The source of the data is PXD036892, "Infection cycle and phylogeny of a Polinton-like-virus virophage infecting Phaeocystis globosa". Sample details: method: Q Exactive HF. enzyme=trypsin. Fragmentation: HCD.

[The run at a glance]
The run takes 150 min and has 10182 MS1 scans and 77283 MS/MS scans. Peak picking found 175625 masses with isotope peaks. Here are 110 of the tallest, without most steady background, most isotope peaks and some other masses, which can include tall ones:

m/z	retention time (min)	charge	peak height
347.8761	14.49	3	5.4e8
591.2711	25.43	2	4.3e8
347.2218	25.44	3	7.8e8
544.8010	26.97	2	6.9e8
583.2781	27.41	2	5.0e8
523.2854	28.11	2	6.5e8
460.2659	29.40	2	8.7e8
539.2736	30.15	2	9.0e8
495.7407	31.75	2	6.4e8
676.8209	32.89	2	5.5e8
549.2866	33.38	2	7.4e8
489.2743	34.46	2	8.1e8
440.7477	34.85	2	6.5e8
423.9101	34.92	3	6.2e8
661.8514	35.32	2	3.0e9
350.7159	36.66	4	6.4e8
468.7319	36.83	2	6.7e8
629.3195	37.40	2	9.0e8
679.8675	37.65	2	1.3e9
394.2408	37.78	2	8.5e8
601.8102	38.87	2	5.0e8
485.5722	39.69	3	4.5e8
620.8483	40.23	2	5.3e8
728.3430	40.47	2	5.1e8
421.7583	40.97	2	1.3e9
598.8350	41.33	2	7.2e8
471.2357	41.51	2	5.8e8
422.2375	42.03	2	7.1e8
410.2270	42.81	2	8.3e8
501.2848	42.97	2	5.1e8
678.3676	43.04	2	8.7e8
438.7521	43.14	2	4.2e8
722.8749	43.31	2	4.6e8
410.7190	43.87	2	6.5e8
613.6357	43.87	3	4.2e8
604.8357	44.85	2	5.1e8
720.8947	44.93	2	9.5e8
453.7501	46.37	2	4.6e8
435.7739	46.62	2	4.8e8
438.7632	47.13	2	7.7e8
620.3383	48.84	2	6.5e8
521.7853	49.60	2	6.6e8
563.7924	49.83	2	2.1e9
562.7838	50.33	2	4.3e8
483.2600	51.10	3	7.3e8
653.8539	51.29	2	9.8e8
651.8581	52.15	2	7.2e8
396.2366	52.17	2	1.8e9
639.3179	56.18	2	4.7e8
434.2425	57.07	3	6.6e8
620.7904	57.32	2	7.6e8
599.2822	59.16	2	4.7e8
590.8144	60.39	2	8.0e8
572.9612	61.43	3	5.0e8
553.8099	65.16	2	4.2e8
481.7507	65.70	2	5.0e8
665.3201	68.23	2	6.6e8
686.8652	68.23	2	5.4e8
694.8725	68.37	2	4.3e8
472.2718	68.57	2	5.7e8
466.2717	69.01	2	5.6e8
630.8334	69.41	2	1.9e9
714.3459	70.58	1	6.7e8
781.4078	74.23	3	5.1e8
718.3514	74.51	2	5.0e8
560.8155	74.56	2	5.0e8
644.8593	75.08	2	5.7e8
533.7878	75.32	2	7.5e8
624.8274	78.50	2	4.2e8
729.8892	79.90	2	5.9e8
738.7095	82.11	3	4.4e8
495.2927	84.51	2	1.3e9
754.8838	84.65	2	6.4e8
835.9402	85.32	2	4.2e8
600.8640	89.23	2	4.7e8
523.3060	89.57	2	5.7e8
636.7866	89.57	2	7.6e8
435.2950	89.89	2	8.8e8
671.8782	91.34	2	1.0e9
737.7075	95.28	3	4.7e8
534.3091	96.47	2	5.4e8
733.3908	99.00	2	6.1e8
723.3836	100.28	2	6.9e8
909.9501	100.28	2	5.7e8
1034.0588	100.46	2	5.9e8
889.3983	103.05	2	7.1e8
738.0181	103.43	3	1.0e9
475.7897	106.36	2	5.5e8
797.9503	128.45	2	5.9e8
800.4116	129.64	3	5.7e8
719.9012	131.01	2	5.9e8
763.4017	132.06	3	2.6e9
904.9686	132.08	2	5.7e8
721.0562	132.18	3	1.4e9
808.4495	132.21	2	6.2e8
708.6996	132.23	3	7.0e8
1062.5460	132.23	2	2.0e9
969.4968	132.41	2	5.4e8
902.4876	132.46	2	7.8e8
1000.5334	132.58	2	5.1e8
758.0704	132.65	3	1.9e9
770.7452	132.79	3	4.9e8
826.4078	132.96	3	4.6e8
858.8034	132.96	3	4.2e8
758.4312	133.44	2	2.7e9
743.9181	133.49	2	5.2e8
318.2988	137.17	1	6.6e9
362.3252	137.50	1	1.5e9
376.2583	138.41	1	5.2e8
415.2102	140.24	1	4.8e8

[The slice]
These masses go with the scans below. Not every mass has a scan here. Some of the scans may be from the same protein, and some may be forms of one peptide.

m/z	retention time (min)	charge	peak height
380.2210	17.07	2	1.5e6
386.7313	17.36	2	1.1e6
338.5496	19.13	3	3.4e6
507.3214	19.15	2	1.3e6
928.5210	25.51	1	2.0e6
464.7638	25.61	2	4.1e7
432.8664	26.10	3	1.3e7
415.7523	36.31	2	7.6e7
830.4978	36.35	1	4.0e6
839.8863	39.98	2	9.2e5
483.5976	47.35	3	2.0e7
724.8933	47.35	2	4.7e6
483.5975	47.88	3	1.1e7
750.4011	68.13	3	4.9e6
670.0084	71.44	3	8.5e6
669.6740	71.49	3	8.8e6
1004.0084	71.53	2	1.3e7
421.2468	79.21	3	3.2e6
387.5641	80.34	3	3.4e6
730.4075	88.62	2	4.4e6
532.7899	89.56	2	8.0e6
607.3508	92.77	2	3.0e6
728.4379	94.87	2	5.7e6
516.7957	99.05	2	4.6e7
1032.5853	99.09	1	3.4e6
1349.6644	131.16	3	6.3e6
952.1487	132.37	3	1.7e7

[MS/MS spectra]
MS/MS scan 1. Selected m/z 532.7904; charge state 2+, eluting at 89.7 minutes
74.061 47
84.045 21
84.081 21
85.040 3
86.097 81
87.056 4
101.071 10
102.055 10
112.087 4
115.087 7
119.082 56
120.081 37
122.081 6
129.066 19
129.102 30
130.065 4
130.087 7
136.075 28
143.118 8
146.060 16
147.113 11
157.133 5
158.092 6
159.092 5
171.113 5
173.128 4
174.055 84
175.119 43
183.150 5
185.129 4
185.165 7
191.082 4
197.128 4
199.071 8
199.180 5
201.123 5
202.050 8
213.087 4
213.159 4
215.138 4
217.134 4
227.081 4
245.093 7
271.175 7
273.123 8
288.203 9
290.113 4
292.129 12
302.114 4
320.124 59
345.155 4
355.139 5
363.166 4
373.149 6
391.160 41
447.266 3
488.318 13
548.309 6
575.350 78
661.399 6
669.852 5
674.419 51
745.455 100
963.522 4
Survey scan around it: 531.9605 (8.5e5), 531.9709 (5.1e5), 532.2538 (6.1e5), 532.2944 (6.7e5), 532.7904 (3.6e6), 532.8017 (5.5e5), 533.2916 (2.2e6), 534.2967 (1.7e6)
Match: TW[+31.9898]AVSSILR 0.90
Fragment ions: 74.06 a1, 86.10 immonium L/I, 112.09 immonium R-NH3, 143.12 int(AV-CO), 158.09 y1-NH3, 159.09 immonium W, 171.11 int(AV), 173.13 int(SI-CO), 175.12 y1, 201.12 int(SI), 271.18 y2-NH3, 288.20 y2, 290.11 int(W[+31.9898]A), 292.13 a2, 302.11 b2-H2O, 320.12 b2, 363.17 a3, 373.15 b3-H2O, 391.16 b3, 488.32 y4, 575.35 y5, 674.42 y6, 745.46 y7, 963.52 y8

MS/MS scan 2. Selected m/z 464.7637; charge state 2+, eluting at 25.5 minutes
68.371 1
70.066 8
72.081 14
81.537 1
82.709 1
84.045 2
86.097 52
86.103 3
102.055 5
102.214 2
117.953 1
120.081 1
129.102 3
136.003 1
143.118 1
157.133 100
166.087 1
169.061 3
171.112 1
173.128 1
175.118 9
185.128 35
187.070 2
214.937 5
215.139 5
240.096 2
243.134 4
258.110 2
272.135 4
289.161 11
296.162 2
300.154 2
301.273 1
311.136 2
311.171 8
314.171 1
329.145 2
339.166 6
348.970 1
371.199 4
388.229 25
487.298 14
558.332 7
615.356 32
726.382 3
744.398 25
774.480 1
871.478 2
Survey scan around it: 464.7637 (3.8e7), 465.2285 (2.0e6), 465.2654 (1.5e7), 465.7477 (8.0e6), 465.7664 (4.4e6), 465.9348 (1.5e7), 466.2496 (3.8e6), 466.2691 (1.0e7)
Match: ALEGAVVNR 0.99
Fragment ions: 72.08 immonium V, 84.05 immonium E-H2O, 86.10 immonium L/I, 102.06 immonium E, 143.12 int(AV-CO), 157.13 a2, 169.06 int(EG-H2O), 171.11 int(AV), 175.12 y1, 185.13 b2, 187.07 int(EG), 215.14 int(LE-CO), 240.10 int(EGA-H2O), 243.13 int(LE), 258.11 int(EGA), 272.14 y2-NH3, 289.16 y2, 296.16 b3-H2O, 300.15 int(LEG), 314.17 b3, 388.23 y3, 487.30 y4, 558.33 y5, 615.36 y6, 726.38 y7-H2O, 744.40 y7

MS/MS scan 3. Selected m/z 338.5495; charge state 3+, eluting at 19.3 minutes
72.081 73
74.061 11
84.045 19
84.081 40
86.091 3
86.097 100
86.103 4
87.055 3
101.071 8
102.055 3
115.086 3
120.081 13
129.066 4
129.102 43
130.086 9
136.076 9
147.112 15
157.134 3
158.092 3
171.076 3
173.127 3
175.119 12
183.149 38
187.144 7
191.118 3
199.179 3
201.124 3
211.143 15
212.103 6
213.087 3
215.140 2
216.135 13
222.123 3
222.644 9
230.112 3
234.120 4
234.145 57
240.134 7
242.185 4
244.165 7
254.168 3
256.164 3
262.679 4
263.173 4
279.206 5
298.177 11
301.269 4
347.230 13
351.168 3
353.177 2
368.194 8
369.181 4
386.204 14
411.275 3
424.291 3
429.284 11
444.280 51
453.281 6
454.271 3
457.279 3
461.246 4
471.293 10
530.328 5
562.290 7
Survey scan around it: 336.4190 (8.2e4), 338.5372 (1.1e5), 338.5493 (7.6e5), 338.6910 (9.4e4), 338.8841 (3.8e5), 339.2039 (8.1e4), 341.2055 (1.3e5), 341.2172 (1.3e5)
Match: IKQTVPISK 0.85
Fragment ions: 72.08 immonium V, 74.06 y1++, 84.05 immonium Q-NH3, 84.08 immonium K-NH3, 86.10 immonium L/I, 101.07 immonium Q, 129.10 y1-H2O, 130.09 y1-NH3, 147.11 y1, 173.13 int(TV-CO), 183.15 int(PI-CO), 201.12 int(TV), 211.14 int(PI), 212.10 int(QT-H2O), 216.14 y2-H2O, 222.64 y4++, 230.11 int(QT), 234.15 y2, 242.19 b2, 263.17 y5-H2O++, 298.18 int(TVP), 347.23 y3, 444.28 y4, 453.28 b4-H2O, 454.27 b4-NH3, 457.28 int(KQTV), 471.29 b4

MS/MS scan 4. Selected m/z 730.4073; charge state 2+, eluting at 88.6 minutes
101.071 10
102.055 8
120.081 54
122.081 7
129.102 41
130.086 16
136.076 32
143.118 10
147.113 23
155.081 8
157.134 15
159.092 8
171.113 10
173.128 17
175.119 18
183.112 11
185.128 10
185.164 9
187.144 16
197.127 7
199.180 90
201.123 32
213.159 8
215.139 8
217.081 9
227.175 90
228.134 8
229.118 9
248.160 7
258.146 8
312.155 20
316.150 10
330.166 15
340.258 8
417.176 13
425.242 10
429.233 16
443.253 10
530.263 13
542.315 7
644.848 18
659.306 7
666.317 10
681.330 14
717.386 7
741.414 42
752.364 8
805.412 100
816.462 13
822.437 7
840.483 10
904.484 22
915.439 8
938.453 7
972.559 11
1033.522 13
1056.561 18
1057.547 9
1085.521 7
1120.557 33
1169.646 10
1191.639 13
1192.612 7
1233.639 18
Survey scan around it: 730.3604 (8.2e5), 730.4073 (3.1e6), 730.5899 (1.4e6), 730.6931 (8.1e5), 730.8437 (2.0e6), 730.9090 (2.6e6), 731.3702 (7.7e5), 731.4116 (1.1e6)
Match: ILLSEVPTM[+15.9949]AIEK 0.98
Fragment ions: 102.06 immonium E, 129.10 y1-H2O, 130.09 y1-NH3, 147.11 y1, 199.18 a2, 227.18 b2, 258.15 y2-H2O, 312.16 int(LSE-H2O), 316.15 int(SEV), 330.17 int(LSE), 340.26 b3, 429.23 int(LSEV), 443.25 y4-NH3, 530.26 int(PTM[+15.9949]AI), 659.31 int(PTM[+15.9949]AIE), 741.41 y7-CH4SO, 805.41 y7, 840.48 y8-CH4SO, 904.48 y8, 1033.52 y9, 1056.56 y10-CH4SO, 1120.56 y10, 1169.65 y11-CH4SO, 1233.64 y11

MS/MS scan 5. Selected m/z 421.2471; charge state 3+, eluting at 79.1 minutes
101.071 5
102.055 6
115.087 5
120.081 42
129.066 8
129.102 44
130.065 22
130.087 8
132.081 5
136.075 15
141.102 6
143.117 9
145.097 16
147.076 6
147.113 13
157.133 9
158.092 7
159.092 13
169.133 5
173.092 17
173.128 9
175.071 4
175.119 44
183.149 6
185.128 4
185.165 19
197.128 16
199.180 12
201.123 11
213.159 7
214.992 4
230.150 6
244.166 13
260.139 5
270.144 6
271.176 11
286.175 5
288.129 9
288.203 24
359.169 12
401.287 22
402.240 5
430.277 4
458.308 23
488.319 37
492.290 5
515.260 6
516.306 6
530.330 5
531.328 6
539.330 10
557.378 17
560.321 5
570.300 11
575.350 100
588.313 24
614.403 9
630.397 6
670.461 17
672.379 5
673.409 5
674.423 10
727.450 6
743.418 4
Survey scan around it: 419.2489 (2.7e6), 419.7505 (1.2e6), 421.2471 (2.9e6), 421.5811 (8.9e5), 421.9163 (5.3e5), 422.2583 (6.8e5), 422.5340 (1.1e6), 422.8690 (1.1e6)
Relative to scan 1, the neutral mass is about 197.15 Da heavier. Shared peaks include that scan's y1, y2, y4, y5 and y6. Shifted by that mass: that scan's b3 to 588.31 (b5 here).
Match: TKTWAVSSILR 0.98
Fragment ions: 158.09 y1-NH3, 159.09 immonium W, 175.12 y1, 230.15 b2, 271.18 y2-NH3, 288.20 y2, 359.17 int(TWA), 401.29 y3, 488.32 y4, 560.32 a5, 570.30 b5-H2O, 575.35 y5, 588.31 b5, 674.42 y6, 727.45 y7-H2O

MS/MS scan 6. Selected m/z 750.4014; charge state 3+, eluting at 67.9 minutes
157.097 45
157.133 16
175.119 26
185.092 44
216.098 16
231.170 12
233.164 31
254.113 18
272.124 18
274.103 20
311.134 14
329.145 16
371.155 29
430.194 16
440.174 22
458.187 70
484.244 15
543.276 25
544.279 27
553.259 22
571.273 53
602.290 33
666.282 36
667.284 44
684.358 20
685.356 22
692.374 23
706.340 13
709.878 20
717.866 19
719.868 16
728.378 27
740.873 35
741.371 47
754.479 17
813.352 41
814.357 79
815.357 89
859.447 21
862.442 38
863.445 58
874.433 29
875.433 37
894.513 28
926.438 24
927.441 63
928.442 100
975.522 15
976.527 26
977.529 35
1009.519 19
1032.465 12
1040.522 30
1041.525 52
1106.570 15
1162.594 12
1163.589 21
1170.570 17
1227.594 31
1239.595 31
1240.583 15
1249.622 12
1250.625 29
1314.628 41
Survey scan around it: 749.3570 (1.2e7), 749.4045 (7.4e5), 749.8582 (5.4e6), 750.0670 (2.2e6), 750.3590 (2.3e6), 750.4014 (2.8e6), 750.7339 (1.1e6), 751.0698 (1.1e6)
Match: LKKIDGVSQVETQTM[+15.9949]TNQVL as its M+1 isotope 0.60
Fragment ions: 231.17 y2, 754.48 b7, 1009.52 b18++

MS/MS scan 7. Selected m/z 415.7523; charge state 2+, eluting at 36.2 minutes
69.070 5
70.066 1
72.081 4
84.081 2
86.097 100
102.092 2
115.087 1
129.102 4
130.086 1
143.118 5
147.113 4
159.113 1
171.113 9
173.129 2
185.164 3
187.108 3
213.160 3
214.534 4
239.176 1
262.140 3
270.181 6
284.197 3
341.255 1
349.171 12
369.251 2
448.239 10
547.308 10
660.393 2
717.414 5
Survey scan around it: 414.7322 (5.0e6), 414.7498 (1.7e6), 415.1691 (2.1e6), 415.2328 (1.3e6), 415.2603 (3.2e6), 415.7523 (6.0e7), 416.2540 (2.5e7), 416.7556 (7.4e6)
Match: IGIVVSDK 0.99
Fragment ions: 72.08 immonium V, 84.08 immonium K-NH3, 86.10 immonium L/I, 129.10 y1-H2O, 130.09 y1-NH3, 143.12 a2, 147.11 y1, 159.11 int(VS-CO), 171.11 b2, 185.16 int(IV-CO), 187.11 int(VS), 213.16 int(IV), 262.14 y2, 270.18 int(GIV), 284.20 b3, 349.17 y3, 369.25 int(GIVV), 448.24 y4, 547.31 y5, 660.39 y6, 717.41 y7

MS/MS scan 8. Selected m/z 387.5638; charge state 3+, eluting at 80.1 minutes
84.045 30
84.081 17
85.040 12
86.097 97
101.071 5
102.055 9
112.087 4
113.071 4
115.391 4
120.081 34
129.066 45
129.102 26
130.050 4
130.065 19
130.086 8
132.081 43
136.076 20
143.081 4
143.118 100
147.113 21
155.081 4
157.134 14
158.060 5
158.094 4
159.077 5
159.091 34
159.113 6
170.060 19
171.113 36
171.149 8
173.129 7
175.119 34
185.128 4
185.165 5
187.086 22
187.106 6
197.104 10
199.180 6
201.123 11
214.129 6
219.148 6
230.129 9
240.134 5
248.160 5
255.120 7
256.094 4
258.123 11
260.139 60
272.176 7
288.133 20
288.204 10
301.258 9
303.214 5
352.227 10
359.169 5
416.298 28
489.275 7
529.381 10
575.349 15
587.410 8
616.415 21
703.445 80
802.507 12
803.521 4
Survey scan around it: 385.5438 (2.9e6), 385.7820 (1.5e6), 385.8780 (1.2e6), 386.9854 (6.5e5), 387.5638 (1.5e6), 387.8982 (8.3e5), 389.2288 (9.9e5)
Match: TWAVSSILRK 0.99
Fragment ions: 84.08 immonium K-NH3, 86.10 immonium L/I, 112.09 immonium R-NH3, 129.10 y1-H2O, 130.09 y1-NH3, 147.11 y1, 159.09 immonium W, 260.14 a2, 288.13 b2, 303.21 y2, 352.23 y6++, 359.17 b3, 416.30 y3, 529.38 y4, 616.42 y5, 703.45 y6, 802.51 y7

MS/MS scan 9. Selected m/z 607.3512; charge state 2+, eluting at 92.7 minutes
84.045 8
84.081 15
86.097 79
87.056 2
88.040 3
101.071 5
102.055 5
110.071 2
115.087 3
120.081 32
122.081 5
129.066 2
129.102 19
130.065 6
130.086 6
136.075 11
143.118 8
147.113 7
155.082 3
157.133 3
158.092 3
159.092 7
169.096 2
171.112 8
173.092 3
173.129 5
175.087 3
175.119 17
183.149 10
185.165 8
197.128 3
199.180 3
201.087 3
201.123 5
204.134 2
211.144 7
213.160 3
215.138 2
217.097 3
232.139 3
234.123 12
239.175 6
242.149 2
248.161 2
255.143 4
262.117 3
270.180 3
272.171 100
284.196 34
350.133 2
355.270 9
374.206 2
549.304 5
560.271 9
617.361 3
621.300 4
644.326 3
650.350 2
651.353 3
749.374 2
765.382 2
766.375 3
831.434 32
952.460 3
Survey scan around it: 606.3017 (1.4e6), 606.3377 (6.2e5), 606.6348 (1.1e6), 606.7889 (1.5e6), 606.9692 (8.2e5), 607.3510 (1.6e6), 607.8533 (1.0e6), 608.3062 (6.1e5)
Match: LGLVPIYADPR 0.98
Fragment ions: 86.10 immonium L/I, 88.04 immonium D, 136.08 immonium Y, 143.12 a2, 158.09 y1-NH3, 171.11 b2, 175.12 y1, 183.15 int(PI-CO), 185.17 int(LV-CO), 197.13 int(VP), 211.14 int(PI), 213.16 int(LV), 255.14 y2-NH3, 270.18 int(GLV), 272.17 y2, 284.20 b3, 350.13 int(YAD), 374.21 int(PIY), 560.27 int(PIYAD), 621.30 y5, 831.43 y7

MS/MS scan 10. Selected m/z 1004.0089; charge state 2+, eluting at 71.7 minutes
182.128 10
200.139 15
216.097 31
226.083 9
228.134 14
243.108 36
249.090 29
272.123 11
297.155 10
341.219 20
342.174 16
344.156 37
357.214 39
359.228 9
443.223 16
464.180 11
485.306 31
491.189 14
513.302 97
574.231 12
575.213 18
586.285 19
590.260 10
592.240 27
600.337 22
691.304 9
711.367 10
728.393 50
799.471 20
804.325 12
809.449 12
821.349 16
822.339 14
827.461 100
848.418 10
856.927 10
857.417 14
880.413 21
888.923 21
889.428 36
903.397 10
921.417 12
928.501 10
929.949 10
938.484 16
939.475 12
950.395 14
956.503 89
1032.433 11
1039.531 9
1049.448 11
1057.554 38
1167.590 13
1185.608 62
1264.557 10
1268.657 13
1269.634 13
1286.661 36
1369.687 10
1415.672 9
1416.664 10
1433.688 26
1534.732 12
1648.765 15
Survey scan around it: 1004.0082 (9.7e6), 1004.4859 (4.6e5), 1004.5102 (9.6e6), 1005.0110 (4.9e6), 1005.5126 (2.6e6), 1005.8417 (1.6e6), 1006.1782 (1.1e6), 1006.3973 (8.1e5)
Match: KIDGVSQVETQTM[+15.9949]TNQVL 0.99
Fragment ions: 200.14 int(QV-CO), 216.10 int(SQ), 228.13 int(QV), 243.11 int(NQ), 249.09 int(TM[+15.9949]), 272.12 int(DGV), 341.22 y3-H2O, 342.17 int(NQV), 344.16 int(TNQ), 357.21 b3, 359.23 y3, 443.22 int(TNQV), 464.18 int(TM[+15.9949]TN), 485.31 a5, 491.19 int(M[+15.9949]TNQ), 513.30 b5, 600.34 b6, 711.37 b7-NH3, 728.39 b7, 799.47 a8, 809.45 b8-H2O, 827.46 b8, 880.41 b16-NH3++, 888.92 b16++, 889.43 b16++ 13C, 929.95 b17-NH3++, 938.48 b9-H2O, 939.48 b9-NH3, 956.50 b9, 1039.53 b10-H2O, 1057.55 b10, 1167.59 b11-H2O, 1185.61 b11, 1268.66 b12-H2O, 1269.63 b12-NH3, 1286.66 b12, 1369.69 b13-CH4SO, 1415.67 b13-H2O, 1416.66 b13-NH3, 1433.69 b13, 1534.73 b14

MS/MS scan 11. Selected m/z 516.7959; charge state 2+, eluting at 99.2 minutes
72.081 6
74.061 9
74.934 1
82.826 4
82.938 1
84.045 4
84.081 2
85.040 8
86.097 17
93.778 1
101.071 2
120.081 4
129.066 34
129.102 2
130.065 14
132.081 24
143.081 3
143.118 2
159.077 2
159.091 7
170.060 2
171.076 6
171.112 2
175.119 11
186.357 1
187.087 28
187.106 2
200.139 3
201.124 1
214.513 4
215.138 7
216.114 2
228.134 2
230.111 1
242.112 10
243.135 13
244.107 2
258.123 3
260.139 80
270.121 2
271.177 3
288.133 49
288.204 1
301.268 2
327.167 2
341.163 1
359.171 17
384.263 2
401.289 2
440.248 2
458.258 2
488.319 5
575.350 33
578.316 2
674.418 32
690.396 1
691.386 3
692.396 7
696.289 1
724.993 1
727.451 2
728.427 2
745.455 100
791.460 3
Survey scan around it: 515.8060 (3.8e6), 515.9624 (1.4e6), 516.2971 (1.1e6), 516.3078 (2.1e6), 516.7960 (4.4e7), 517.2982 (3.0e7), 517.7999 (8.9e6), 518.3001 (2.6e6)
Against scan 1, this peptide measures about 31.99 Da lighter. Recurring here: that scan's y1, y2, y4, y5, y6 and y7. Moved by the same mass: that scan's b2 to 288.13, b3 to 359.17.
Match: TWAVSSILR 0.99
Fragment ions: 72.08 immonium V, 74.06 a1, 86.10 immonium L/I, 143.12 int(AV-CO), 159.09 immonium W, 171.11 int(AV), 175.12 y1, 187.11 int(VS), 201.12 int(SI), 258.12 int(WA), 260.14 a2, 270.12 b2-H2O, 271.18 y2-NH3, 288.13 b2, 288.20 y2, 341.16 b3-H2O, 359.17 b3, 384.26 y3-NH3, 401.29 y3, 488.32 y4, 575.35 y5, 674.42 y6, 727.45 y7-H2O, 728.43 y7-NH3, 745.46 y7

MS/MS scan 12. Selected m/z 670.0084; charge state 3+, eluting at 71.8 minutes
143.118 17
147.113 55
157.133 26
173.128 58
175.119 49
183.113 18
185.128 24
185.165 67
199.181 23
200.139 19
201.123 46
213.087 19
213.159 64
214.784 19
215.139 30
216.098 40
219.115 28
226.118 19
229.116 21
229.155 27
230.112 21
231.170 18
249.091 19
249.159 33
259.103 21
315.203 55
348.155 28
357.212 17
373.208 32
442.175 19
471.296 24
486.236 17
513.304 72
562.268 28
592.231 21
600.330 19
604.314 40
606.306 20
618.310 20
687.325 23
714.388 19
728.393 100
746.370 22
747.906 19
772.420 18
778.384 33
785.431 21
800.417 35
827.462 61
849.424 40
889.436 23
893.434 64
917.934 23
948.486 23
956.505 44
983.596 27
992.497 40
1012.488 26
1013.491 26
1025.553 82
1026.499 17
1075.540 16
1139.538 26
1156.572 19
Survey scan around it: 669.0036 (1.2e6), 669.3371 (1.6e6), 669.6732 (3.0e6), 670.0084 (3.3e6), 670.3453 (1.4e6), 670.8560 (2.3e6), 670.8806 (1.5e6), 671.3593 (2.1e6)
Match: KIDGVSQVETQTM[+15.9949]TNQVL as its M+1 isotope 0.90
Fragment ions: 213.16 y2-H2O, 231.17 y2, 357.21 b3, 513.30 b5, 600.33 b6, 728.39 b7, 827.46 b8, 956.51 b9

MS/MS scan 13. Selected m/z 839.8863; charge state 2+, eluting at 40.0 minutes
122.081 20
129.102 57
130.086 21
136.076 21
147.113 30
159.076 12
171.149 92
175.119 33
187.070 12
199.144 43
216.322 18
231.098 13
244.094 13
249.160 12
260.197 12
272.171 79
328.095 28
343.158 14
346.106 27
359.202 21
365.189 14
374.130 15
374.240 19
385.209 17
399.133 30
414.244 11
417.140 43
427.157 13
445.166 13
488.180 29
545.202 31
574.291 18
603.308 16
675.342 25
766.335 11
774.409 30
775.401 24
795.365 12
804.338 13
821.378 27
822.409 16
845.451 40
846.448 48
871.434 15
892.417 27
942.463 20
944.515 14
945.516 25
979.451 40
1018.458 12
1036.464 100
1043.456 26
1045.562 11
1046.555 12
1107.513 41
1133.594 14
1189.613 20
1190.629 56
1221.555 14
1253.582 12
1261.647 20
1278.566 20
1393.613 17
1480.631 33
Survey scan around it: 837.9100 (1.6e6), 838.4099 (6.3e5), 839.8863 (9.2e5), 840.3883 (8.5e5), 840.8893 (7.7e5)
Match: no peptide assigned

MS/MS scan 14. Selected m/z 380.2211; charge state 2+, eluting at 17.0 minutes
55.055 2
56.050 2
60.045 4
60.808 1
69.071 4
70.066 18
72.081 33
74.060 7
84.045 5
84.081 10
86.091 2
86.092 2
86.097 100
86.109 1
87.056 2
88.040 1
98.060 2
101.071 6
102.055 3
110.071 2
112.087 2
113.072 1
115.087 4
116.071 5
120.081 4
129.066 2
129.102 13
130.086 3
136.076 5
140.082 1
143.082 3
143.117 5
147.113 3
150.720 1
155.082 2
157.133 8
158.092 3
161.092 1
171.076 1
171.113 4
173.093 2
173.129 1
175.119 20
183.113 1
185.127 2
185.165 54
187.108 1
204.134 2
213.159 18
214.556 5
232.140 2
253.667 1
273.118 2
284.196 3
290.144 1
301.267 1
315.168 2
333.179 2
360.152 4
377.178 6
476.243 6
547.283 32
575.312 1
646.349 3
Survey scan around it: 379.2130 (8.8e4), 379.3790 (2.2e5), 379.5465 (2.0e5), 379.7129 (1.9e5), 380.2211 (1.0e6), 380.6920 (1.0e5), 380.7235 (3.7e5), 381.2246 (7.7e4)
Match: IVAVSDR 0.99
Fragment ions: 60.05 immonium S, 72.08 immonium V, 86.10 immonium L/I, 88.04 immonium D, 112.09 immonium R-NH3, 143.12 int(VA-CO), 158.09 y1-NH3, 171.11 int(VA), 175.12 y1, 185.17 a2, 187.11 int(VS), 213.16 b2, 273.12 y2-NH3, 284.20 b3, 290.14 y2, 315.17 y6-NH3++, 360.15 y3-NH3, 377.18 y3, 476.24 y4, 547.28 y5, 646.35 y6

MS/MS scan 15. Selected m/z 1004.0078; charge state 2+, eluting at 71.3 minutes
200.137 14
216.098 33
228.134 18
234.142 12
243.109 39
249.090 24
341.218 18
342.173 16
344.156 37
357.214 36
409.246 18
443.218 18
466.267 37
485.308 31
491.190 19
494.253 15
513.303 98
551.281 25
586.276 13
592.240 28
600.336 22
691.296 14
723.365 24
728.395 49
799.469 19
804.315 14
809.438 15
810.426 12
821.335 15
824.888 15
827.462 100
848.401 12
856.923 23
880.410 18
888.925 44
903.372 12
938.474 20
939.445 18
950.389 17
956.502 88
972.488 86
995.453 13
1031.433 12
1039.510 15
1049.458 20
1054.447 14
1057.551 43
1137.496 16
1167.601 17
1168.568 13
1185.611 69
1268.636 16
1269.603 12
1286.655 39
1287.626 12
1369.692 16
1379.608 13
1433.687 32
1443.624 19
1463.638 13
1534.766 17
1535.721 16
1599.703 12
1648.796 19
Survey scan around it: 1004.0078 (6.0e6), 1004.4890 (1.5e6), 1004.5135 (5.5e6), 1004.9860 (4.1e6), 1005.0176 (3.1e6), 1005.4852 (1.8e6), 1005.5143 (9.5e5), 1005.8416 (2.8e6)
The same precursor as scan 10 and at about the same time. The peaks in common include that scan's b7, b8, b9, b10, b11, b12, b13 and b16++.
Match: KIDGVSQVETQTM[+15.9949]TNQVL 0.99
Fragment ions: 200.14 int(QV-CO), 216.10 int(SQ), 228.13 int(QV), 243.11 int(NQ), 249.09 int(TM[+15.9949]), 341.22 y3-H2O, 344.16 int(TNQ), 357.21 b3, 485.31 a5, 491.19 int(M[+15.9949]TNQ), 513.30 b5, 600.34 b6, 728.40 b7, 799.47 a8, 810.43 b8-NH3, 824.89 b15++, 827.46 b8, 880.41 b16-NH3++, 888.93 b16++, 956.50 b9, 1057.55 b10, 1167.60 b11-H2O, 1185.61 b11, 1268.64 b12-H2O, 1286.66 b12, 1369.69 b13-CH4SO, 1433.69 b13, 1648.80 b15

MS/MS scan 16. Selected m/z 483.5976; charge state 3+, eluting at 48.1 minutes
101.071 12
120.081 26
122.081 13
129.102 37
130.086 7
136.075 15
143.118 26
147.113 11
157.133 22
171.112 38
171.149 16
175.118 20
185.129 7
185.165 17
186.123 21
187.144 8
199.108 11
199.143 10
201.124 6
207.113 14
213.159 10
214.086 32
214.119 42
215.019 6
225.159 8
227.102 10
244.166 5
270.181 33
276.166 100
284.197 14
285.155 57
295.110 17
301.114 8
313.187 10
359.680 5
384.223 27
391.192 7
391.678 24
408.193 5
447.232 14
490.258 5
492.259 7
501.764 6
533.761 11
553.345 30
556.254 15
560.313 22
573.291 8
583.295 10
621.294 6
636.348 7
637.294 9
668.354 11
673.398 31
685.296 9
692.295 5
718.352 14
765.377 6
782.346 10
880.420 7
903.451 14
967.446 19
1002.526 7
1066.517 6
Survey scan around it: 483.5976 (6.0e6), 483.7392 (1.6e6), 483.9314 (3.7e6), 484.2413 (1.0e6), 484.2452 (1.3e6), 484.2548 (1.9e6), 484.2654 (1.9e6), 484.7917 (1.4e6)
Relative to scan 7, the neutral mass is about 618.28 Da heavier. Recurring here: scan 7's b2 and b3. Moved by the same mass: that scan's y2 to 880.42 (y7 here), y3 to 967.45 (y8 here), y4 to 1066.52 (y9 here).
Match: IGIVVSDKM[+15.9949]VDTR 0.99
Fragment ions: 143.12 a2, 171.11 b2, 175.12 y1, 270.18 int(GIV), 276.17 y2, 284.20 b3, 391.19 y3, 490.26 y4, 501.76 y9-CH4SO++, 533.76 y9++, 583.30 y10++, 636.35 y12-CH4SO++, 637.29 y5, 668.35 y12++, 880.42 y7, 903.45 y8-CH4SO, 967.45 y8, 1066.52 y9

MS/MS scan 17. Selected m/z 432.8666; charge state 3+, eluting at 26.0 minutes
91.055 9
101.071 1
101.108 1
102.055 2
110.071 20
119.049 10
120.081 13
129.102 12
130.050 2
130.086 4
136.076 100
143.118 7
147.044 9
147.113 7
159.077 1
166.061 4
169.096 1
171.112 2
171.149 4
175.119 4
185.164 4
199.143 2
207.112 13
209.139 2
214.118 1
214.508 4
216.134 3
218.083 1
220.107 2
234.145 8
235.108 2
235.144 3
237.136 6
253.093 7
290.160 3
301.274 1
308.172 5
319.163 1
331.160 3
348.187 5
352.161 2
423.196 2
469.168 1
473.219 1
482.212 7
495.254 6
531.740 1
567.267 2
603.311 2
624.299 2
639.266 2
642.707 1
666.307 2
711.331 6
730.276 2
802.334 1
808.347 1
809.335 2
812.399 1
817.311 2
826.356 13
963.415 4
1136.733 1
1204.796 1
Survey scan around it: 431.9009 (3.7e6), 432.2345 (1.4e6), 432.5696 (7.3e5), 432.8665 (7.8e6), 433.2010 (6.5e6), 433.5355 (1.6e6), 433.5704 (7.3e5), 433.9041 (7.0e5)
Match: YAVHDSEFNSK 0.99
Fragment ions: 101.11 immonium K, 102.06 immonium E, 110.07 immonium H, 120.08 immonium F, 129.10 y1-H2O, 130.09 y1-NH3, 136.08 immonium Y, 143.12 int(AV-CO), 147.11 y1, 171.11 int(AV), 207.11 a2, 209.14 int(VH-CO), 216.13 y2-H2O, 234.15 y2, 235.11 b2, 237.14 int(VH), 253.09 int(HD), 308.17 int(AVH), 331.16 y3-NH3, 348.19 y3, 352.16 int(VHD), 423.20 int(AVHD), 469.17 int(HDSE), 482.21 y8++, 495.25 y4, 531.74 y9++, 567.27 y10++, 624.30 y5, 711.33 y6, 802.33 b7, 808.35 y7-H2O, 809.34 y7-NH3, 826.36 y7, 963.42 y8

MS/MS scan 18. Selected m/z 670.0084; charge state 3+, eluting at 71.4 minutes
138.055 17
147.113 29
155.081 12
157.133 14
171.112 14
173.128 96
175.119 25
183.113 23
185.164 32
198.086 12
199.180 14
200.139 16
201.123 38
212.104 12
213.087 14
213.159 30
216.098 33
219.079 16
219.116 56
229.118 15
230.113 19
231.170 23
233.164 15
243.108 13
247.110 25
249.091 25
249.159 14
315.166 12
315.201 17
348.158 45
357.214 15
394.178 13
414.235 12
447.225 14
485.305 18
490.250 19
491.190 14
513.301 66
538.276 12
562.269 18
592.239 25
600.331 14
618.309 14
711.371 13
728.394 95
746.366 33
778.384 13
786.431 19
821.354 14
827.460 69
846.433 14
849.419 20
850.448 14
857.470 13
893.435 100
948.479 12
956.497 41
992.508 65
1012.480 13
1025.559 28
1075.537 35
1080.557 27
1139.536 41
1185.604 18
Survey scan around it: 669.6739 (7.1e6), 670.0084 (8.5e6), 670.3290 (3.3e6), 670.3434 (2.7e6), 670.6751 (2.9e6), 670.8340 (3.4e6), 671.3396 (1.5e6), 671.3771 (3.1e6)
Match: KIDGVSQVETQTM[+15.9949]TNQVL as its M+1 isotope 0.98
Fragment ions: 213.16 y2-H2O, 231.17 y2, 315.17 int(VSQ), 357.21 b3, 414.24 b4, 485.31 a5, 491.19 int(M[+15.9949]TNQ), 513.30 b5, 600.33 b6, 711.37 b7-NH3, 728.39 b7, 827.46 b8, 956.50 b9, 1185.60 b11

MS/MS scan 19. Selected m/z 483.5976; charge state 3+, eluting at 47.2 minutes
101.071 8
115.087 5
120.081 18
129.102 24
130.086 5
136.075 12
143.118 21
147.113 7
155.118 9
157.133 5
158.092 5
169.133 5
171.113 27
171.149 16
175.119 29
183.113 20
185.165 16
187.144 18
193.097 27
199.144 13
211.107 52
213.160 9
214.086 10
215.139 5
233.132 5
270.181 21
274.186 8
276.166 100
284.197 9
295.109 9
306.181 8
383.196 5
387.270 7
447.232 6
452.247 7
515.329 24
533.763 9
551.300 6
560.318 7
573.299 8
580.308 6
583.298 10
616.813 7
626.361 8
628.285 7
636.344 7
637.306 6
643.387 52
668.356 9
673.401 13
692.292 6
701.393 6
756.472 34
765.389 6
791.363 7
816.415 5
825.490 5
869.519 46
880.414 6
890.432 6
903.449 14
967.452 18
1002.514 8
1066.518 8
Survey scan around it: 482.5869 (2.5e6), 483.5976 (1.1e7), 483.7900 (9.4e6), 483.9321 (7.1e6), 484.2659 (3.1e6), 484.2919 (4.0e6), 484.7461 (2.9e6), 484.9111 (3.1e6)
The same precursor as scan 16. Recurring here: that scan's y1, y2, y7, y8, y9, y9++, y10++ and y12++.
Match: IGIVVSDKM[+15.9949]VDTR 0.99
Fragment ions: 143.12 a2, 158.09 y1-NH3, 171.11 b2, 175.12 y1, 270.18 int(GIV), 276.17 y2, 284.20 b3, 383.20 y6++, 533.76 y9++, 551.30 y10-CH4SO++, 573.30 y5-CH4SO, 583.30 y10++, 668.36 y12++, 701.39 y6-CH4SO, 765.39 y6, 816.42 y7-CH4SO, 880.41 y7, 903.45 y8-CH4SO, 967.45 y8, 1002.51 y9-CH4SO, 1066.52 y9

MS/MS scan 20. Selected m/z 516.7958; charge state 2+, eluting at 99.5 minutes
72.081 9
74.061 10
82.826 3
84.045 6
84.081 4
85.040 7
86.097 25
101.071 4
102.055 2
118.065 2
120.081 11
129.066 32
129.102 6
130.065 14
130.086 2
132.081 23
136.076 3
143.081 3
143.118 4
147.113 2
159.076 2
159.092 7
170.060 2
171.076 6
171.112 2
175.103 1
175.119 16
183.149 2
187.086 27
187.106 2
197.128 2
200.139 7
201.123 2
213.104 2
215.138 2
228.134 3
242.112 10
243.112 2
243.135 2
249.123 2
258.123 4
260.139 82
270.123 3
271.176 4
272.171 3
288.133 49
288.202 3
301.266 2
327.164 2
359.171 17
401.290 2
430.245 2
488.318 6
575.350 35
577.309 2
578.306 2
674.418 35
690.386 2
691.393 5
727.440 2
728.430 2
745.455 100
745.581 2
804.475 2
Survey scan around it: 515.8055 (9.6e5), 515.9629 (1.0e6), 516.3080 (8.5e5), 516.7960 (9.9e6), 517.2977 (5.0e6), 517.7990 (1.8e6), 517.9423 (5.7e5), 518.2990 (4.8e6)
The same precursor as scan 11 and at about the same time. The peaks in common include that scan's b3, y1, y2, y3, y4, y5, y6 and y7.
Match: TWAVSSILR 0.99
Fragment ions: 72.08 immonium V, 74.06 a1, 86.10 immonium L/I, 143.12 int(AV-CO), 159.09 immonium W, 171.11 int(AV), 175.12 y1, 187.11 int(VS), 201.12 int(SI), 258.12 int(WA), 260.14 a2, 270.12 b2-H2O, 271.18 y2-NH3, 288.13 b2, 288.20 y2, 359.17 b3, 401.29 y3, 488.32 y4, 575.35 y5, 674.42 y6, 727.44 y7-H2O, 728.43 y7-NH3, 745.46 y7

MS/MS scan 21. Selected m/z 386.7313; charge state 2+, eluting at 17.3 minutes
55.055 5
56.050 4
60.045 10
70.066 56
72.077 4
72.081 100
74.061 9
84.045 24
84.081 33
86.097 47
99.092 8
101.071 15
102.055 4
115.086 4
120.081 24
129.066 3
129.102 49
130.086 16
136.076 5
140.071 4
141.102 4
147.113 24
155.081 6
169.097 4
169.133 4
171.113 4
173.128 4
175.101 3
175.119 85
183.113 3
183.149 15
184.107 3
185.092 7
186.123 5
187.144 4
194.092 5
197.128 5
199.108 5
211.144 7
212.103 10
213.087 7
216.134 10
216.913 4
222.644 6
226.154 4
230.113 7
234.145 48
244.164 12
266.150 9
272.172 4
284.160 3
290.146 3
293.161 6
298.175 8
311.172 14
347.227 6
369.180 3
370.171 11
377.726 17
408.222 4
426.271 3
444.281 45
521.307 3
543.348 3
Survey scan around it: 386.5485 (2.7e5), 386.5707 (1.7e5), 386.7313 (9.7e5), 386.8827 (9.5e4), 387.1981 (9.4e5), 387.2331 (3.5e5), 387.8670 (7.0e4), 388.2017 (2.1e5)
Relative to scan 3, this peptide measures about 241.18 Da lighter. Recurring here: scan 3's y1, y2, y3, y4 and y4++. Moved by the same mass: that scan's b4 to 230.11 (b2 here).
Match: QTVPISK 0.99
Fragment ions: 60.05 immonium S, 70.07 immonium P, 72.08 immonium V, 74.06 immonium T, 84.05 immonium Q-NH3, 84.08 immonium K-NH3, 86.10 immonium L/I, 101.07 a1, 129.10 y1-H2O, 130.09 y1-NH3, 147.11 y1, 169.13 int(VP-CO), 183.15 int(PI-CO), 197.13 int(VP), 211.14 int(PI), 212.10 b2-H2O, 213.09 b2-NH3, 216.13 y2-H2O, 222.64 y4++, 230.11 b2, 234.15 y2, 298.18 int(TVP), 311.17 b3-H2O, 347.23 y3, 377.73 p-H2O++, 408.22 b4-H2O, 426.27 y4-H2O, 444.28 y4, 521.31 b5-H2O, 543.35 y5

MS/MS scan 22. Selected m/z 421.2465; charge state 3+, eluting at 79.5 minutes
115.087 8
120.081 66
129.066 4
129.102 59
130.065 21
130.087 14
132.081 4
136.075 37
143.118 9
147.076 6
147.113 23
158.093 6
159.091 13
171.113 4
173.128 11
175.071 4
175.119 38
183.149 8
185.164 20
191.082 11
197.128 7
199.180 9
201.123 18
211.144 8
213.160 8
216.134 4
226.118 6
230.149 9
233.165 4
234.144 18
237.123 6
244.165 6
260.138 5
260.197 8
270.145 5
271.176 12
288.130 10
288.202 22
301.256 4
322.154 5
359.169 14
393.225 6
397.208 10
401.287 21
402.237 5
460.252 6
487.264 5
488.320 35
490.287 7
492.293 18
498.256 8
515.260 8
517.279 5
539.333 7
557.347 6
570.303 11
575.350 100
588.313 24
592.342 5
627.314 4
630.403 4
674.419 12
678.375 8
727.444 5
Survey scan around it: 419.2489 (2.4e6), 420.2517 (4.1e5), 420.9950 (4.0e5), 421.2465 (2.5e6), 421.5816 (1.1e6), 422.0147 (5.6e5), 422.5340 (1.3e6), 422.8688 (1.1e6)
Same precursor as scan 5 and at about the same time. The peaks in common include that scan's b2, b5, y1, y2, y3, y4, y5 and y6.
Match: TKTWAVSSILR 0.99
Fragment ions: 158.09 y1-NH3, 159.09 immonium W, 175.12 y1, 230.15 b2, 271.18 y2-NH3, 288.20 y2, 359.17 int(TWA), 401.29 y3, 487.26 int(KTWA), 488.32 y4, 517.28 b4, 570.30 b5-H2O, 575.35 y5, 588.31 b5, 674.42 y6, 727.44 y7-H2O

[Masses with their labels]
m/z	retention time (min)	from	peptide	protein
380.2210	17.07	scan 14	IVAVSDR	rps17
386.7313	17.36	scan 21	QTVPISK	rps17
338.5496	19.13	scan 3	IKQTVPISK	rps17
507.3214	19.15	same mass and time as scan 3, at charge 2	IKQTVPISK	rps17
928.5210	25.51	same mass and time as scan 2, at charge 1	ALEGAVVNR	Uncharacterized protein (A0A7S0NB29)
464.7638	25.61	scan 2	ALEGAVVNR	Uncharacterized protein (A0A7S0NB29)
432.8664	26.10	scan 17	YAVHDSEFNSK	rps17
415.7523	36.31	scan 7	IGIVVSDK	rps17
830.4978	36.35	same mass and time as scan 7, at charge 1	IGIVVSDK	rps17
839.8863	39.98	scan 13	not assigned	-
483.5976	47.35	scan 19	IGIVVSDKM[+15.9949]VDTR	rps17
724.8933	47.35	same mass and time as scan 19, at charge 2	IGIVVSDKM[+15.9949]VDTR	rps17
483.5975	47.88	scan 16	IGIVVSDKM[+15.9949]VDTR	rps17
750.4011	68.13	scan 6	LKKIDGVSQVETQTM[+15.9949]TNQVL as its M+1 isotope (uncertain)	Uncharacterized protein (A0A7S0NB29), if the peptide is right
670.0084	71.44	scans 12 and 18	KIDGVSQVETQTM[+15.9949]TNQVL as its M+1 isotope	Uncharacterized protein (A0A7S0NB29)
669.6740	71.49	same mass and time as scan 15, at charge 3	KIDGVSQVETQTM[+15.9949]TNQVL	Uncharacterized protein (A0A7S0NB29)
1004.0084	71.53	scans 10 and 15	KIDGVSQVETQTM[+15.9949]TNQVL	Uncharacterized protein (A0A7S0NB29)
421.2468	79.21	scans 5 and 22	TKTWAVSSILR	rps17
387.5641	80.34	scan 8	TWAVSSILRK	rps17
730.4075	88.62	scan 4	ILLSEVPTM[+15.9949]AIEK	DNA-directed RNA polymerase RpoA/D/Rpb3-type domain-containing protein (A0A7S0F4D7)
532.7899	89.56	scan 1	TW[+31.9898]AVSSILR	rps17
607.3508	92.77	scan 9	LGLVPIYADPR	DNA-directed RNA polymerase RpoA/D/Rpb3-type domain-containing protein (A0A7S0F4D7)
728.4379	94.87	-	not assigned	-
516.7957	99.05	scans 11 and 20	TWAVSSILR	rps17
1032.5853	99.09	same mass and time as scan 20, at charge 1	TWAVSSILR	rps17
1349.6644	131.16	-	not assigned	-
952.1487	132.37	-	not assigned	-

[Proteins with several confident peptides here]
- Scans 1, 3, 5, 7, 8, 11, 14, 16, 17, 19, 20, 21 and 22: 9 peptides of Small ribosomal subunit protein uS17c (rps17, R9ZS62, Phaeocystis globosa). These scans cover residues 7-26, 42-52 and 59-79 of its 82 residues.
- Scans 2, 10, 12, 15 and 18: 2 peptides of Uncharacterized protein (PANT1444_LOCUS17507, A0A7S0NB29, Phaeocystis antarctica). These scans cover residues 81-89 and 129-146 of its 146 residues. Scan 6 may belong here too.
- Scans 4 and 9: 2 peptides of DNA-directed RNA polymerase RpoA/D/Rpb3-type domain-containing protein (PANT1444_LOCUS17171, A0A7S0F4D7, Phaeocystis antarctica). These scans cover residues 61-73 and 92-102 of its 140 residues.